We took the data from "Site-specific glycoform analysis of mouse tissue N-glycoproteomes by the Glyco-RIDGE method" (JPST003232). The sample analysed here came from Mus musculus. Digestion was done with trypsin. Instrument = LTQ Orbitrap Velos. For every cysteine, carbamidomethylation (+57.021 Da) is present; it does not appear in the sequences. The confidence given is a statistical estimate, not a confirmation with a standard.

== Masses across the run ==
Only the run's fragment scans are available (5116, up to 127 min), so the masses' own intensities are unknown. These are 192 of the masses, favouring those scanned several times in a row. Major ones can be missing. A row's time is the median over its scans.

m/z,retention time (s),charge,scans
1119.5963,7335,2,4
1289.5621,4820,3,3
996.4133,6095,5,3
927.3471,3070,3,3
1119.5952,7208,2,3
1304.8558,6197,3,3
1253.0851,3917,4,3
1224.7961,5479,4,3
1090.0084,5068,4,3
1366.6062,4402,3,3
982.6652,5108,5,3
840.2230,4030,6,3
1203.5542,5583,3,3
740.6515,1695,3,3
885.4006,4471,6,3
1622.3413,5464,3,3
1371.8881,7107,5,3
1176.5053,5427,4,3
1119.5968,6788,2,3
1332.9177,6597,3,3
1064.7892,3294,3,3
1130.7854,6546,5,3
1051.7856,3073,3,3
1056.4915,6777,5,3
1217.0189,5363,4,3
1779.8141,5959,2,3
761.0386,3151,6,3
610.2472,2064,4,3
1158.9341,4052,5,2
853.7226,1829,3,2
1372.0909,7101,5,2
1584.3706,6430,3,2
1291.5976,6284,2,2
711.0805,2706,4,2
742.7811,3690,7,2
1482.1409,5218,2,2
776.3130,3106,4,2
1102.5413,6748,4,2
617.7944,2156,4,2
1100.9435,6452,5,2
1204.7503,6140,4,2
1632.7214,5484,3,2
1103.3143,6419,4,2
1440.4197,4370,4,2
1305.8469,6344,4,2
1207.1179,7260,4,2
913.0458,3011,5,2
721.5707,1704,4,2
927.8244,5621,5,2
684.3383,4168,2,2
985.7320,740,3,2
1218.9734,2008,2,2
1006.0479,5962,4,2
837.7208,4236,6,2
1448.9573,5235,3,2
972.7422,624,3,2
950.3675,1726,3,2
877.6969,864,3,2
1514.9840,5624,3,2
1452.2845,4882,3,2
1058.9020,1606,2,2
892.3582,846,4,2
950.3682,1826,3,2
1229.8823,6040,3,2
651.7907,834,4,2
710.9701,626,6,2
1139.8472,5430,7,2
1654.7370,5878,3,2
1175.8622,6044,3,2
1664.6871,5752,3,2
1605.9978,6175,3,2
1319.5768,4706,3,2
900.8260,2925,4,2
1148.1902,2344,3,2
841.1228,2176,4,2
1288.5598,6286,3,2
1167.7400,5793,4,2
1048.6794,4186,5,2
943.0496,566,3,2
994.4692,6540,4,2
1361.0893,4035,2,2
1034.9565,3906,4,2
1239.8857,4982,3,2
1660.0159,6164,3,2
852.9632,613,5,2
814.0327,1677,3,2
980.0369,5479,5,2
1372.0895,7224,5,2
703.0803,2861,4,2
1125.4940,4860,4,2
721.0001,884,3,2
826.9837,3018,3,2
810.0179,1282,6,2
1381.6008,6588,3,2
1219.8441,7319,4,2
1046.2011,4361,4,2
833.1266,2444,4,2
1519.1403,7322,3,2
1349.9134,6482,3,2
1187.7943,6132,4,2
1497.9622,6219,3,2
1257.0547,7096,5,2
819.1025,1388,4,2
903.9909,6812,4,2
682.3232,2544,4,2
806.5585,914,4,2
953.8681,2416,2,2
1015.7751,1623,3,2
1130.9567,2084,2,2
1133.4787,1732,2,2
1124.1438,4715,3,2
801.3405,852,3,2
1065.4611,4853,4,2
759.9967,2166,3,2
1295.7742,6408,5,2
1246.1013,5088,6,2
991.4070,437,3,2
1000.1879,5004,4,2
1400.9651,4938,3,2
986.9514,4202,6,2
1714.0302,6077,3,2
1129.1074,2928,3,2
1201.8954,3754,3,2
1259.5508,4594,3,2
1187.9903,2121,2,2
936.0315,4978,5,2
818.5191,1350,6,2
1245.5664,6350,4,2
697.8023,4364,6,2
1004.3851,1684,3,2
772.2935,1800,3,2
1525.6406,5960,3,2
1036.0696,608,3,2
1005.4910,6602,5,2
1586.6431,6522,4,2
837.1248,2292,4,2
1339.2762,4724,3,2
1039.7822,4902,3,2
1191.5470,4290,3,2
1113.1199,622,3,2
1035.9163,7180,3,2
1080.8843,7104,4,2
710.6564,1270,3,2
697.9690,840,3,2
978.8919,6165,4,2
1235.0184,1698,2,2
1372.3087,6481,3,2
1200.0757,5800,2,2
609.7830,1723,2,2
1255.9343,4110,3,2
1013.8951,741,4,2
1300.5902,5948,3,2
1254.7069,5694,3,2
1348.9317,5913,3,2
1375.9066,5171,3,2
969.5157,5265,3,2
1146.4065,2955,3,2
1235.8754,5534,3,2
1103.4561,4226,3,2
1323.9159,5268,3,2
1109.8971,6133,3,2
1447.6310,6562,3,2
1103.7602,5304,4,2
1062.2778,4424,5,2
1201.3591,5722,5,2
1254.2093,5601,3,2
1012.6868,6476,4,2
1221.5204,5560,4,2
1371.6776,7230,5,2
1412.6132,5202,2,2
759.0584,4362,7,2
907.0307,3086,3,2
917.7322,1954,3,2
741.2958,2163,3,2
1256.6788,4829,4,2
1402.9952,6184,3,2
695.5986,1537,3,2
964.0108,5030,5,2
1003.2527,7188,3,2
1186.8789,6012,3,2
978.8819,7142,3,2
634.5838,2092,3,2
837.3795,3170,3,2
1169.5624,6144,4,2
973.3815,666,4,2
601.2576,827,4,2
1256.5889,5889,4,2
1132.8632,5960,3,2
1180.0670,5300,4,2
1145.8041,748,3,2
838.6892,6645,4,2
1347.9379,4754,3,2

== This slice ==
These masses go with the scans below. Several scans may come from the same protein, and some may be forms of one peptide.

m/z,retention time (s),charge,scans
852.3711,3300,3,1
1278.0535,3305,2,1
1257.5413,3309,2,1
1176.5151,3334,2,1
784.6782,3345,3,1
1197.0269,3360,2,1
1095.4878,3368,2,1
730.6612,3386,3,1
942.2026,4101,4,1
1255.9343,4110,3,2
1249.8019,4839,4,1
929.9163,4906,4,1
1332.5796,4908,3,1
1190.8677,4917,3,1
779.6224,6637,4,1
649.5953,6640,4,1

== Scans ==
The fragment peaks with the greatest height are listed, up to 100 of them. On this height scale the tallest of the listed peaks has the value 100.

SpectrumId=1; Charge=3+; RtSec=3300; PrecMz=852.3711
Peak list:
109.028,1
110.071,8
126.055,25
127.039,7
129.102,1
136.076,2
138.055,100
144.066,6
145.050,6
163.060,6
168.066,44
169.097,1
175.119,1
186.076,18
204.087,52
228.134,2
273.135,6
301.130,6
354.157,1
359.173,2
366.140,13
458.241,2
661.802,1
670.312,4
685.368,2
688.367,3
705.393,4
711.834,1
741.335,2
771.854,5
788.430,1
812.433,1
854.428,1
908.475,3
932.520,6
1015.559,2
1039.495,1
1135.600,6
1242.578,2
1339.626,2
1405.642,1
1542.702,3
Proposed sequence: VQPFN(HexNAc4Hex5)VTK, 0.90
Source protein: Lysosome-associated membrane glycoprotein 2 (Lamp2, P17047)
Peak labels: 129.102 -> y1-H2O; 138.055 -> HexNAc fragment oxonium; 144.066 -> HexNAc fragment oxonium; 168.066 -> HexNAc-2H2O oxonium; 186.076 -> HexNAc-H2O oxonium; 204.087 -> HexNAc oxonium; 228.134 -> b2; 359.173 -> int. PFN; 366.140 -> HexHexNAc oxonium; 458.241 -> int. PFNV; 685.368 -> b6; 688.367 -> y6-NH3; 705.393 -> y6; 932.520 -> Y0; 1135.600 -> Y1

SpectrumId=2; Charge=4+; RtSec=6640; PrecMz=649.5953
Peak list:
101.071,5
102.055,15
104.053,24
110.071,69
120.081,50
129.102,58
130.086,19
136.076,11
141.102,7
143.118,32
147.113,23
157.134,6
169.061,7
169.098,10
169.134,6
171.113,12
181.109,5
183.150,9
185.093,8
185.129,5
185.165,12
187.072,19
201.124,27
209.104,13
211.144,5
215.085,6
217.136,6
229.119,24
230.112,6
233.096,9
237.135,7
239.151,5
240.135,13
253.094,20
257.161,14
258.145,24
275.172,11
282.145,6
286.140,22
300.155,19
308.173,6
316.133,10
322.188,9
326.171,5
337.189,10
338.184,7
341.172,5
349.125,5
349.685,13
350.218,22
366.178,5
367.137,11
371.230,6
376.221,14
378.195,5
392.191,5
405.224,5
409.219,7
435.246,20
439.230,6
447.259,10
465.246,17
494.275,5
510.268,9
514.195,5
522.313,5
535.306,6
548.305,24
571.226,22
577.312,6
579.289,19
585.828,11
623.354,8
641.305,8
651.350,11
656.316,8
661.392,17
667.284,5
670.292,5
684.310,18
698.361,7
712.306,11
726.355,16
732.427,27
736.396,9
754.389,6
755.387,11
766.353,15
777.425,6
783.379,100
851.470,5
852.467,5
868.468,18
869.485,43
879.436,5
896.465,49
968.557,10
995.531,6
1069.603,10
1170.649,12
Proposed sequence: VIHDNFGIVEGLMTTVHAITATQK, 0.99
Source protein: Glyceraldehyde-3-phosphate dehydrogenase (Gapdh, P16858)
Peak labels: 101.071 -> Imm-Q; 102.055 -> Imm-E; 104.053 -> Imm-M; 110.071 -> Imm-H; 120.081 -> Imm-F; 129.102 -> y1-H2O; 130.086 -> y1-NH3; 143.118 -> int. GI-CO; 147.113 -> y1; 157.134 -> int. AI-CO; 169.061 -> int. EG-H2O; 171.113 -> int. GI; 181.109 -> int. HA-CO; 185.129 -> int. AI; 185.165 -> a2; 187.072 -> int. EG; 201.124 -> int. TV; 209.104 -> int. HA; 215.085 -> int. MT-H2O; 229.119 -> int. VE; 230.112 -> int. TQ; 233.096 -> int. MT; 237.135 -> int. VH; 253.094 -> int. HD; 257.161 -> y2-H2O; 258.145 -> y2-NH3; 275.172 -> y2; 282.145 -> int. EGL-H2O; 286.140 -> int. VEG; 300.155 -> int. EGL; 308.173 -> int. VHA; 322.188 -> int. HAI; 338.184 -> int. TVH; 350.218 -> b3; 366.178 -> int. IHD; 367.137 -> int. HDN; 376.221 -> y3; 392.191 -> b7²⁺; 409.219 -> int. TVHA; 435.246 -> y8²⁺; 439.230 -> int. TTVH; 447.259 -> y4; 465.246 -> b4; 535.306 -> y10²⁺; 548.305 -> y5; 577.312 -> y11-NH3²⁺; 579.289 -> b5; 585.828 -> y11²⁺; 651.350 -> y12²⁺; 661.392 -> y6; 698.361 -> a6; 726.355 -> b6; 732.427 -> y7; 736.396 -> y14²⁺; 755.387 -> a7; 766.353 -> b7-NH3; 783.379 -> b7; 851.470 -> y8-H2O; 868.468 -> a8; 869.485 -> y8; 879.436 -> b8-NH3; 896.465 -> b8; 968.557 -> y9; 995.531 -> b9; 1069.603 -> y10; 1170.649 -> y11

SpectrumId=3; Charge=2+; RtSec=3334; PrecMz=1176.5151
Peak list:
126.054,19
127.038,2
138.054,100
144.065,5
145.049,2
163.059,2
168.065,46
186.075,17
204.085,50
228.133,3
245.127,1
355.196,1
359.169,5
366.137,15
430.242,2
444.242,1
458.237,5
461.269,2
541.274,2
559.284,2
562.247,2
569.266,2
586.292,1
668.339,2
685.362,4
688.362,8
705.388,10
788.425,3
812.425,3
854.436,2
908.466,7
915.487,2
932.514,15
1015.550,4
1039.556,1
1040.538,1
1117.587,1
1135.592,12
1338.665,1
Proposed sequence: VQPFN(HexNAc3Hex5)VTK, 0.90
Source protein: Lysosome-associated membrane glycoprotein 2 (Lamp2, P17047)
Peak labels: 138.054 -> HexNAc fragment oxonium; 144.065 -> HexNAc fragment oxonium; 168.065 -> HexNAc-2H2O oxonium; 186.075 -> HexNAc-H2O oxonium; 204.085 -> HexNAc oxonium; 228.133 -> b2; 245.127 -> int. PF; 359.169 -> int. PFN; 366.137 -> HexHexNAc oxonium; 444.242 -> y4-NH3; 458.237 -> int. PFNV; 461.269 -> y4; 559.284 -> int. PFNVT; 569.266 -> b5-NH3; 586.292 -> b5; 668.339 -> b6-NH3; 685.362 -> b6; 688.362 -> y6-NH3; 705.388 -> y6; 932.514 -> Y0; 1135.592 -> Y1; 1338.665 -> Y2

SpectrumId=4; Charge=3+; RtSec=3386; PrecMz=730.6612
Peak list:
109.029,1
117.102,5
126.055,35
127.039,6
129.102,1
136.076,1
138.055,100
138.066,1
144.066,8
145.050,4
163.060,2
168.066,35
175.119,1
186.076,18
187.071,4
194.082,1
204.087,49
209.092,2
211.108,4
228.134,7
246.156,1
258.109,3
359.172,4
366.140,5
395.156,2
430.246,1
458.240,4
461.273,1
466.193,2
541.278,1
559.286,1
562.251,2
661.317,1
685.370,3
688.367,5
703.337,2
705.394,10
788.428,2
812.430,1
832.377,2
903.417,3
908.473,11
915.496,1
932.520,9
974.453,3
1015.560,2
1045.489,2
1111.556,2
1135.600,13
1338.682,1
Proposed sequence: VQPFN(HexNAc3Hex4)VTK, 0.90
Source protein: Lysosome-associated membrane glycoprotein 2 (Lamp2, P17047)
Peak labels: 129.102 -> y1-H2O; 138.055 -> HexNAc fragment oxonium; 144.066 -> HexNAc fragment oxonium; 168.066 -> HexNAc-2H2O oxonium; 186.076 -> HexNAc-H2O oxonium; 204.087 -> HexNAc oxonium; 211.108 -> b2-NH3; 228.134 -> b2; 359.172 -> int. PFN; 366.140 -> HexHexNAc oxonium; 458.240 -> int. PFNV; 461.273 -> y4; 559.286 -> int. PFNVT; 685.370 -> b6; 688.367 -> y6-NH3; 705.394 -> y6; 932.520 -> Y0; 1135.600 -> Y1; 1338.682 -> Y2

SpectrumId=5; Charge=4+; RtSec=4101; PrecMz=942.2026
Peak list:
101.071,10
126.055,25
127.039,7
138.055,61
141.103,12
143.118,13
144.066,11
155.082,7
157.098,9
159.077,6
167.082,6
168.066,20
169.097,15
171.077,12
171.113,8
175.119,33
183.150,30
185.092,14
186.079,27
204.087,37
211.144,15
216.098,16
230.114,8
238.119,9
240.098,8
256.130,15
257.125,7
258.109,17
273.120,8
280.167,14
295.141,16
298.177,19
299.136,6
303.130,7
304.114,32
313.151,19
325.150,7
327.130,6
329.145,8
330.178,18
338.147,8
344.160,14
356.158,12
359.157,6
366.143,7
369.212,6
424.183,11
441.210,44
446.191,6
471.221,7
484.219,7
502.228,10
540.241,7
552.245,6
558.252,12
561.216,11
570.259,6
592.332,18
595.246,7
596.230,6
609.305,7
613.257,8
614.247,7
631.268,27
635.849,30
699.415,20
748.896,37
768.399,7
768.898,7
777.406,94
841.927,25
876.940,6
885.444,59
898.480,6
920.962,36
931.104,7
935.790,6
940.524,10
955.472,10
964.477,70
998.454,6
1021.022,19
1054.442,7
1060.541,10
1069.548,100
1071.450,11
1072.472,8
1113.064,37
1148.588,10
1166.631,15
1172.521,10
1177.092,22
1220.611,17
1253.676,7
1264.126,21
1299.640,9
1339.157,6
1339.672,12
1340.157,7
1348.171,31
Proposed sequence: ANSTQEPSQQPASSGASPLSASEGPESPGSSRPSVAGLR, 0.99
Source protein: PDZ and LIM domain protein 5 (Pdlim5, Q8CI51)
Peak labels: 101.071 -> Imm-Q; 141.103 -> int. PA-CO; 143.118 -> int. VA-CO; 155.082 -> int. GP; 157.098 -> int. PS-CO; 159.077 -> int. AS; 167.082 -> int. PS-H2O; 169.097 -> int. PA; 171.113 -> int. VA; 175.119 -> y1; 183.150 -> int. PL-CO; 185.092 -> int. PS; 211.144 -> int. PL; 216.098 -> int. SQ; 230.114 -> int. TQ; 238.119 -> int. PAS-H2O; 240.098 -> int. QE-H2O; 256.130 -> int. PAS; 257.125 -> int. QQ; 258.109 -> int. QE; 273.120 -> b3; 280.167 -> int. SPL-H2O; 295.141 -> int. PSQ-H2O; 298.177 -> int. SPL; 303.130 -> int. NST; 313.151 -> int. PSQ; 329.145 -> int. SPGS; 344.160 -> int. SQQ; 356.158 -> b4-H2O; 359.157 -> int. TQE; 369.212 -> int. ASPL; 441.210 -> int. PSQQ; 446.191 -> int. STQE; 471.221 -> int. PASSGA; 484.219 -> b5-H2O; 502.228 -> b5; 592.332 -> y12²⁺; 613.257 -> b6-H2O; 614.247 -> b6-NH3; 631.268 -> b6; 635.849 -> y13²⁺; 699.415 -> y7; 748.896 -> y15²⁺; 768.399 -> y16-H2O²⁺; 768.898 -> y16-NH3²⁺; 777.406 -> y16²⁺; 841.927 -> y17²⁺; 885.444 -> y18²⁺; 920.962 -> y19²⁺; 955.472 -> y20-H2O²⁺; 964.477 -> y20²⁺; 1021.022 -> y21²⁺; 1054.442 -> b10-NH3; 1060.541 -> y22-H2O²⁺; 1069.548 -> y22²⁺; 1113.064 -> y23²⁺; 1148.588 -> y24²⁺; 1166.631 -> y12-NH3; 1177.092 -> y25²⁺; 1220.611 -> y26²⁺; 1264.126 -> y27²⁺; 1299.640 -> y28²⁺; 1339.157 -> y29-H2O²⁺; 1348.171 -> y29²⁺

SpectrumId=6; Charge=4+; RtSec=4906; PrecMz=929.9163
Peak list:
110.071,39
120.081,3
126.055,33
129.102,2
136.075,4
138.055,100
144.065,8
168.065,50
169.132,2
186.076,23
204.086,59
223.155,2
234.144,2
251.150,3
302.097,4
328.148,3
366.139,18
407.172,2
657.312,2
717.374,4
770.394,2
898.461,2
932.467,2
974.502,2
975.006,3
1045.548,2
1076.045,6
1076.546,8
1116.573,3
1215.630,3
Proposed sequence: YWGIHLQAFVQNGTVSK carrying about 1769 Da of N-glycan of unsettled composition, 0.90
Source protein: Lysosome-associated membrane glycoprotein 2 (Lamp2, P17047)
Peak labels: 110.071 -> Imm-H; 120.081 -> Imm-F; 129.102 -> y1-H2O; 136.075 -> Imm-Y; 138.055 -> HexNAc fragment oxonium; 144.065 -> HexNAc fragment oxonium; 168.065 -> HexNAc-2H2O oxonium; 186.076 -> HexNAc-H2O oxonium; 204.086 -> HexNAc oxonium; 223.155 -> int. IH-CO; 234.144 -> y2; 251.150 -> int. IH; 366.139 -> HexHexNAc oxonium; 407.172 -> b3; 657.312 -> b5; 770.394 -> b6; 898.461 -> b7; 974.502 -> Y0²⁺; 975.006 -> Y0²⁺ iso1; 1076.045 -> Y1²⁺; 1076.546 -> Y1²⁺ iso1; 1116.573 -> b9; 1215.630 -> b10

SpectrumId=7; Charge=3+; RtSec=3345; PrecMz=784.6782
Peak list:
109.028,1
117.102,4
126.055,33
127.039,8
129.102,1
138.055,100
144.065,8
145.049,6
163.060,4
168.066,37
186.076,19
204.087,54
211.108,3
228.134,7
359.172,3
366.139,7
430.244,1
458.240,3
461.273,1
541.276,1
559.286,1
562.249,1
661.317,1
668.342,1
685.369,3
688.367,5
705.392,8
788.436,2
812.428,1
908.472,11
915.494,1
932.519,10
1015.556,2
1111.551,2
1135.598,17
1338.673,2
Proposed sequence: VQPFN(HexNAc3Hex5)VTK, 0.90
Source protein: Lysosome-associated membrane glycoprotein 2 (Lamp2, P17047)
Peak labels: 129.102 -> y1-H2O; 138.055 -> HexNAc fragment oxonium; 144.065 -> HexNAc fragment oxonium; 168.066 -> HexNAc-2H2O oxonium; 186.076 -> HexNAc-H2O oxonium; 204.087 -> HexNAc oxonium; 211.108 -> b2-NH3; 228.134 -> b2; 359.172 -> int. PFN; 366.139 -> HexHexNAc oxonium; 458.240 -> int. PFNV; 461.273 -> y4; 559.286 -> int. PFNVT; 668.342 -> b6-NH3; 685.369 -> b6; 688.367 -> y6-NH3; 705.392 -> y6; 932.519 -> Y0; 1135.598 -> Y1; 1338.673 -> Y2

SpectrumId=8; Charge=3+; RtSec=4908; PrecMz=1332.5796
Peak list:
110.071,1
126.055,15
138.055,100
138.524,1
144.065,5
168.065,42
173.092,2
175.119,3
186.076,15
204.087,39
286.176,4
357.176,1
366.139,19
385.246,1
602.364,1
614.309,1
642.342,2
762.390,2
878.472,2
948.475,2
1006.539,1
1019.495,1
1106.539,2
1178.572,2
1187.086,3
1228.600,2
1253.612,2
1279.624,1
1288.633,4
Proposed sequence: TALVQEVHQNFSAWCSQVIR, glycosylated (about 1623 Da of glycan, composition uncertain), 0.90
Source protein: Lysosomal alpha-mannosidase (Man2b1, O09159)
Peak labels: 110.071 -> Imm-H; 138.055 -> HexNAc fragment oxonium; 144.065 -> HexNAc fragment oxonium; 168.065 -> HexNAc-2H2O oxonium; 173.092 -> b2; 175.119 -> y1; 186.076 -> HexNAc-H2O oxonium; 204.087 -> HexNAc oxonium; 286.176 -> b3; 357.176 -> int. VQE; 366.139 -> HexHexNAc oxonium; 385.246 -> b4; 602.364 -> y5; 642.342 -> b6; 762.390 -> y6; 878.472 -> b8; 948.475 -> y7; 1006.539 -> b9; 1019.495 -> y8; 1106.539 -> y9; 1187.086 -> Y0²⁺; 1253.612 -> y10; 1288.633 -> Y1²⁺

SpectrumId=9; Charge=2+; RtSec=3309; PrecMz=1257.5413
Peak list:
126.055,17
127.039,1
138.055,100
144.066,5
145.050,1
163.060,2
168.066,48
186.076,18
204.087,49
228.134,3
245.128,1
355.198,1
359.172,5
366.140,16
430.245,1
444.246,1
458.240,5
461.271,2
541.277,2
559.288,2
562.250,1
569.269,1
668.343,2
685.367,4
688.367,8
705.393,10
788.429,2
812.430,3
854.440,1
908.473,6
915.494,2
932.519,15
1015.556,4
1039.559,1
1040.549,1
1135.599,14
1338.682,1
Proposed sequence: VQPFN(HexNAc3Hex6)VTK, 0.90
Source protein: Lysosome-associated membrane glycoprotein 2 (Lamp2, P17047)
Peak labels: 138.055 -> HexNAc fragment oxonium; 144.066 -> HexNAc fragment oxonium; 168.066 -> HexNAc-2H2O oxonium; 186.076 -> HexNAc-H2O oxonium; 204.087 -> HexNAc oxonium; 228.134 -> b2; 245.128 -> int. PF; 359.172 -> int. PFN; 366.140 -> HexHexNAc oxonium; 444.246 -> y4-NH3; 458.240 -> int. PFNV; 461.271 -> y4; 559.288 -> int. PFNVT; 569.269 -> b5-NH3; 668.343 -> b6-NH3; 685.367 -> b6; 688.367 -> y6-NH3; 705.393 -> y6; 932.519 -> Y0; 1135.599 -> Y1; 1338.682 -> Y2

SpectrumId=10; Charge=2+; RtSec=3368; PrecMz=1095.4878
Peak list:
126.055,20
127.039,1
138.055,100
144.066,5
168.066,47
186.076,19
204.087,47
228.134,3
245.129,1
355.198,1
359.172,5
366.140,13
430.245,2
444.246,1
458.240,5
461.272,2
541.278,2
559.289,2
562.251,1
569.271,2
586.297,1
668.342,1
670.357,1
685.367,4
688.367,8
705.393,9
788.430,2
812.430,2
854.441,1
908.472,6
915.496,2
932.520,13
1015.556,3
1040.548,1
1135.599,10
Proposed sequence: VQPFN(HexNAc3Hex4)VTK, 0.90
Source protein: Lysosome-associated membrane glycoprotein 2 (Lamp2, P17047)
Peak labels: 138.055 -> HexNAc fragment oxonium; 144.066 -> HexNAc fragment oxonium; 168.066 -> HexNAc-2H2O oxonium; 186.076 -> HexNAc-H2O oxonium; 204.087 -> HexNAc oxonium; 228.134 -> b2; 245.129 -> int. PF; 359.172 -> int. PFN; 366.140 -> HexHexNAc oxonium; 444.246 -> y4-NH3; 458.240 -> int. PFNV; 461.272 -> y4; 559.289 -> int. PFNVT; 569.271 -> b5-NH3; 586.297 -> b5; 668.342 -> b6-NH3; 685.367 -> b6; 688.367 -> y6-NH3; 705.393 -> y6; 932.520 -> Y0; 1135.599 -> Y1

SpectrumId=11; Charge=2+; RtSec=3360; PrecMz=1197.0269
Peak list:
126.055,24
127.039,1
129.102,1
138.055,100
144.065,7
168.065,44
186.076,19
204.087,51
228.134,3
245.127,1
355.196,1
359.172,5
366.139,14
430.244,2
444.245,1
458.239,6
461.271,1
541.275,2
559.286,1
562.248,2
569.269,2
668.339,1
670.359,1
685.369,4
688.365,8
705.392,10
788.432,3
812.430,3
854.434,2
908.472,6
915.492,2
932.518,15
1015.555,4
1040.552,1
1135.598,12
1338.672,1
Proposed sequence: VQPFN(HexNAc4Hex4)VTK, 0.90
Source protein: Lysosome-associated membrane glycoprotein 2 (Lamp2, P17047)
Peak labels: 129.102 -> y1-H2O; 138.055 -> HexNAc fragment oxonium; 144.065 -> HexNAc fragment oxonium; 168.065 -> HexNAc-2H2O oxonium; 186.076 -> HexNAc-H2O oxonium; 204.087 -> HexNAc oxonium; 228.134 -> b2; 245.127 -> int. PF; 359.172 -> int. PFN; 366.139 -> HexHexNAc oxonium; 444.245 -> y4-NH3; 458.239 -> int. PFNV; 461.271 -> y4; 559.286 -> int. PFNVT; 569.269 -> b5-NH3; 668.339 -> b6-NH3; 685.369 -> b6; 688.365 -> y6-NH3; 705.392 -> y6; 932.518 -> Y0; 1135.598 -> Y1; 1338.672 -> Y2

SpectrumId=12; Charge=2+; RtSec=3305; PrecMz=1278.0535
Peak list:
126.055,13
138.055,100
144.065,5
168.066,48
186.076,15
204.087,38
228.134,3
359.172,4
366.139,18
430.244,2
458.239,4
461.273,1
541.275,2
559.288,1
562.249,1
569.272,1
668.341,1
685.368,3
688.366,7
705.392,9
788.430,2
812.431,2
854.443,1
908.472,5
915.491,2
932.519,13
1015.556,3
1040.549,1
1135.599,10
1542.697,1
Proposed sequence: VQPFN(HexNAc4Hex5)VTK, 0.90
Source protein: Lysosome-associated membrane glycoprotein 2 (Lamp2, P17047)
Peak labels: 138.055 -> HexNAc fragment oxonium; 144.065 -> HexNAc fragment oxonium; 168.066 -> HexNAc-2H2O oxonium; 186.076 -> HexNAc-H2O oxonium; 204.087 -> HexNAc oxonium; 228.134 -> b2; 359.172 -> int. PFN; 366.139 -> HexHexNAc oxonium; 458.239 -> int. PFNV; 461.273 -> y4; 559.288 -> int. PFNVT; 569.272 -> b5-NH3; 668.341 -> b6-NH3; 685.368 -> b6; 688.366 -> y6-NH3; 705.392 -> y6; 932.519 -> Y0; 1135.599 -> Y1

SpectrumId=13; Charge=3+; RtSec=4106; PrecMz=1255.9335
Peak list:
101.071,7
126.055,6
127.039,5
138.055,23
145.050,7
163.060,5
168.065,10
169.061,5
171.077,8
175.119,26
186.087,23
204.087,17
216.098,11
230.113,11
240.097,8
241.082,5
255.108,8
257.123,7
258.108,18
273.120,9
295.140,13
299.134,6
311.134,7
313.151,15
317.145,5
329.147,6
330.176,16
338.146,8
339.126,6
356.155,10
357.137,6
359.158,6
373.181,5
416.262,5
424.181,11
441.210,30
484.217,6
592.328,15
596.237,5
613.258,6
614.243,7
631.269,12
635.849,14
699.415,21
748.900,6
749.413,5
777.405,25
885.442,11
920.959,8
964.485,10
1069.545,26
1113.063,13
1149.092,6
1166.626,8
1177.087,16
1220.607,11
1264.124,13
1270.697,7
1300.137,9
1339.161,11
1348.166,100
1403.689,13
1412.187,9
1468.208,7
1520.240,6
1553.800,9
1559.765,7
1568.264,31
Same neutral mass as scan 5, at another charge and at about the same time. Recurring here: that scan's y19²⁺, y20²⁺, y22²⁺, y23²⁺, y25²⁺, y26²⁺, y27²⁺ and y29²⁺.
Proposed sequence: ANSTQEPSQQPASSGASPLSASEGPESPGSSRPSVAGLR, 0.99
Source protein: PDZ and LIM domain protein 5 (Pdlim5, Q8CI51)
Peak labels: 101.071 -> Imm-Q; 169.061 -> b2-NH3; 175.119 -> y1; 186.087 -> b2; 216.098 -> int. SQ; 230.113 -> int. TQ; 240.097 -> int. QE-H2O; 255.108 -> b3-H2O; 257.123 -> int. QQ; 258.108 -> int. QE; 273.120 -> b3; 295.140 -> int. PSQ-H2O; 299.134 -> int. STQ-H2O; 313.151 -> int. PSQ; 317.145 -> int. STQ; 329.147 -> int. SPGS; 356.155 -> b4-H2O; 357.137 -> b4-NH3; 359.158 -> int. TQE; 416.262 -> y4; 441.210 -> int. PSQQ; 484.217 -> b5-H2O; 592.328 -> y12²⁺; 613.258 -> b6-H2O; 614.243 -> b6-NH3; 631.269 -> b6; 635.849 -> y13²⁺; 699.415 -> y7; 748.900 -> y15²⁺; 777.405 -> y16²⁺; 885.442 -> y18²⁺; 920.959 -> y19²⁺; 964.485 -> y20²⁺; 1069.545 -> y22²⁺; 1113.063 -> y23²⁺; 1166.626 -> y12-NH3; 1177.087 -> y25²⁺; 1220.607 -> y26²⁺; 1264.124 -> y27²⁺; 1270.697 -> y13; 1339.161 -> y29-H2O²⁺; 1348.166 -> y29²⁺; 1403.689 -> y30-NH3²⁺; 1412.187 -> y30²⁺; 1553.800 -> y16; 1559.765 -> y33-NH3²⁺; 1568.264 -> y33²⁺

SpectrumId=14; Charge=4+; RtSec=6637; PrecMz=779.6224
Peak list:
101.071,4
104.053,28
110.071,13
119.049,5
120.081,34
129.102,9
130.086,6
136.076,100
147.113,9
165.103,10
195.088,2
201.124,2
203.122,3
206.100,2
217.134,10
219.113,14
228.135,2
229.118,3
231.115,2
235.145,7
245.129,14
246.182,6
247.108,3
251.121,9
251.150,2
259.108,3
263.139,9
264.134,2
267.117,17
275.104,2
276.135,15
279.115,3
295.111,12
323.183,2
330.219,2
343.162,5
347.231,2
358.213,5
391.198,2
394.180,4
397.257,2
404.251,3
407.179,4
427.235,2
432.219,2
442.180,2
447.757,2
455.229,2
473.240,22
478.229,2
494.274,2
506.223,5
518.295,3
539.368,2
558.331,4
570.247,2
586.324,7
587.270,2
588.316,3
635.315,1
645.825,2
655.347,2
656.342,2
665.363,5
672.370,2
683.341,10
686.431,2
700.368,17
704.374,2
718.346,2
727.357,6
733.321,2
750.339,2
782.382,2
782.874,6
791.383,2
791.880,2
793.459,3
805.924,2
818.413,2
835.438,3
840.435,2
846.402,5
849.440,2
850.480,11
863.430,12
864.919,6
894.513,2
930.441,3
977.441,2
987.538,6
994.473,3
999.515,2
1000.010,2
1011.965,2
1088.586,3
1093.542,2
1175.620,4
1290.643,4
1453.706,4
Proposed sequence: PFIDLNYMVYMFQYDSTHGKFNGTVK, 0.99
Source protein: Glyceraldehyde-3-phosphate dehydrogenase (Gapdh, P16858)
Peak labels: 101.071 -> Imm-Q; 104.053 -> Imm-M; 110.071 -> Imm-H; 120.081 -> Imm-F; 129.102 -> y1-H2O; 130.086 -> y1-NH3; 136.076 -> Imm-Y; 147.113 -> y1; 195.088 -> int. HG; 201.124 -> int. TV; 203.122 -> int. MV-CO; 217.134 -> a2; 228.135 -> int. LN; 229.118 -> int. ID; 231.115 -> int. MV; 235.145 -> int. VY-CO; 245.129 -> b2; 246.182 -> y2; 251.121 -> int. MF-CO; 263.139 -> int. VY; 267.117 -> int. YM-CO; 276.135 -> int. FQ; 279.115 -> int. MF; 295.111 -> int. YM; 323.183 -> int. HGK; 330.219 -> a3; 343.162 -> int. DLN; 347.231 -> y3; 358.213 -> b3; 391.198 -> int. LNY; 394.180 -> int. YMV; 404.251 -> y4; 442.180 -> int. YMF; 455.229 -> b4-H2O; 473.240 -> b4; 494.274 -> y9²⁺; 506.223 -> int. DLNY; 518.295 -> y5; 558.331 -> a5; 586.324 -> b5; 588.316 -> y11²⁺; 645.825 -> y12²⁺; 665.363 -> y6; 672.370 -> a6; 683.341 -> b6-NH3; 700.368 -> b6; 718.346 -> y13-H2O²⁺; 727.357 -> y13²⁺; 782.382 -> y14-H2O²⁺; 782.874 -> y14-NH3²⁺; 791.383 -> y14²⁺; 791.880 -> y14²⁺ iso1; 793.459 -> y7; 835.438 -> a7; 846.402 -> b7-NH3; 850.480 -> y8; 863.430 -> b7; 864.919 -> y15²⁺; 930.441 -> y16²⁺; 977.441 -> b8-NH3; 987.538 -> y9; 994.473 -> b8; 1011.965 -> y17²⁺; 1088.586 -> y10; 1093.542 -> b9; 1175.620 -> y11; 1290.643 -> y12; 1453.706 -> y13

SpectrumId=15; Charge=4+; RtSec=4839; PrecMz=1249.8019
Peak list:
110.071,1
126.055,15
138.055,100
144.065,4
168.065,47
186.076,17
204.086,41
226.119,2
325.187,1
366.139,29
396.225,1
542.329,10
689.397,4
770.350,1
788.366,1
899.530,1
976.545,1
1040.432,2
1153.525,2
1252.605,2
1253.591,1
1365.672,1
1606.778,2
Proposed sequence: unassigned

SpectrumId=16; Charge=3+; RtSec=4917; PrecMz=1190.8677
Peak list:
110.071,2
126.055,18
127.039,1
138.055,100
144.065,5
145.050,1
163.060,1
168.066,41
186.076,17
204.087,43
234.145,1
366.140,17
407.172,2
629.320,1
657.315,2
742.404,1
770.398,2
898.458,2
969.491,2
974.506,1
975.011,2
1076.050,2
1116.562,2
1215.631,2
Proposed sequence: YWGIHLQAFVQN(HexNAc4Hex5)GTVSK, 0.90
Source protein: Lysosome-associated membrane glycoprotein 2 (Lamp2, P17047)
Peak labels: 110.071 -> Imm-H; 138.055 -> HexNAc fragment oxonium; 144.065 -> HexNAc fragment oxonium; 168.066 -> HexNAc-2H2O oxonium; 186.076 -> HexNAc-H2O oxonium; 204.087 -> HexNAc oxonium; 234.145 -> y2; 366.140 -> HexHexNAc oxonium; 407.172 -> b3; 629.320 -> a5; 657.315 -> b5; 742.404 -> a6; 770.398 -> b6; 898.458 -> b7; 969.491 -> b8; 974.506 -> Y0²⁺; 975.011 -> Y0²⁺ iso1; 1076.050 -> Y1²⁺; 1116.562 -> b9; 1215.631 -> b10

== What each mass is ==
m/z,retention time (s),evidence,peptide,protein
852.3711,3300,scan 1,VQPFN(HexNAc4Hex5)VTK,Lamp2
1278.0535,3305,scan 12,VQPFN(HexNAc4Hex5)VTK,Lamp2
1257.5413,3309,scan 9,VQPFN(HexNAc3Hex6)VTK,Lamp2
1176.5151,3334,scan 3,VQPFN(HexNAc3Hex5)VTK,Lamp2
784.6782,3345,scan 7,VQPFN(HexNAc3Hex5)VTK,Lamp2
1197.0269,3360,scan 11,VQPFN(HexNAc4Hex4)VTK,Lamp2
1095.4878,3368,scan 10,VQPFN(HexNAc3Hex4)VTK,Lamp2
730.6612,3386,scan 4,VQPFN(HexNAc3Hex4)VTK,Lamp2
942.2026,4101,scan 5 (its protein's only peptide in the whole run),ANSTQEPSQQPASSGASPLSASEGPESPGSSRPSVAGLR,Pdlim5 (rests on one peptide)
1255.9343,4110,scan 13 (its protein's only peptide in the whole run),ANSTQEPSQQPASSGASPLSASEGPESPGSSRPSVAGLR,Pdlim5 (rests on one peptide)
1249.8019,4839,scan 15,unknown,-
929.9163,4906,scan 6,"YWGIHLQAFVQNGTVSK with an N-glycan of about 1769 Da, composition not settled",Lamp2
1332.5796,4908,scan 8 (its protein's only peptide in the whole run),"TALVQEVHQNFSAWCSQVIR with an N-glycan of about 1623 Da, composition not settled",Man2b1 (rests on one peptide)
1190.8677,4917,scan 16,YWGIHLQAFVQN(HexNAc4Hex5)GTVSK,Lamp2
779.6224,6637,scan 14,PFIDLNYMVYMFQYDSTHGKFNGTVK,Gapdh
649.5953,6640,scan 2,VIHDNFGIVEGLMTTVHAITATQK,Gapdh

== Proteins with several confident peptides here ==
- Scans 1, 3, 4, 6, 7, 9, 10, 11, 12 and 16: 2 peptides of Lysosome-associated membrane glycoprotein 2 (Lamp2, P17047). These scans cover residues 164-180 and 357-364 of its 415 residues.
- Scans 2 and 14: 2 peptides of Glyceraldehyde-3-phosphate dehydrogenase (Gapdh, P16858). These scans cover residues 34-59 and 161-184 of its 333 residues.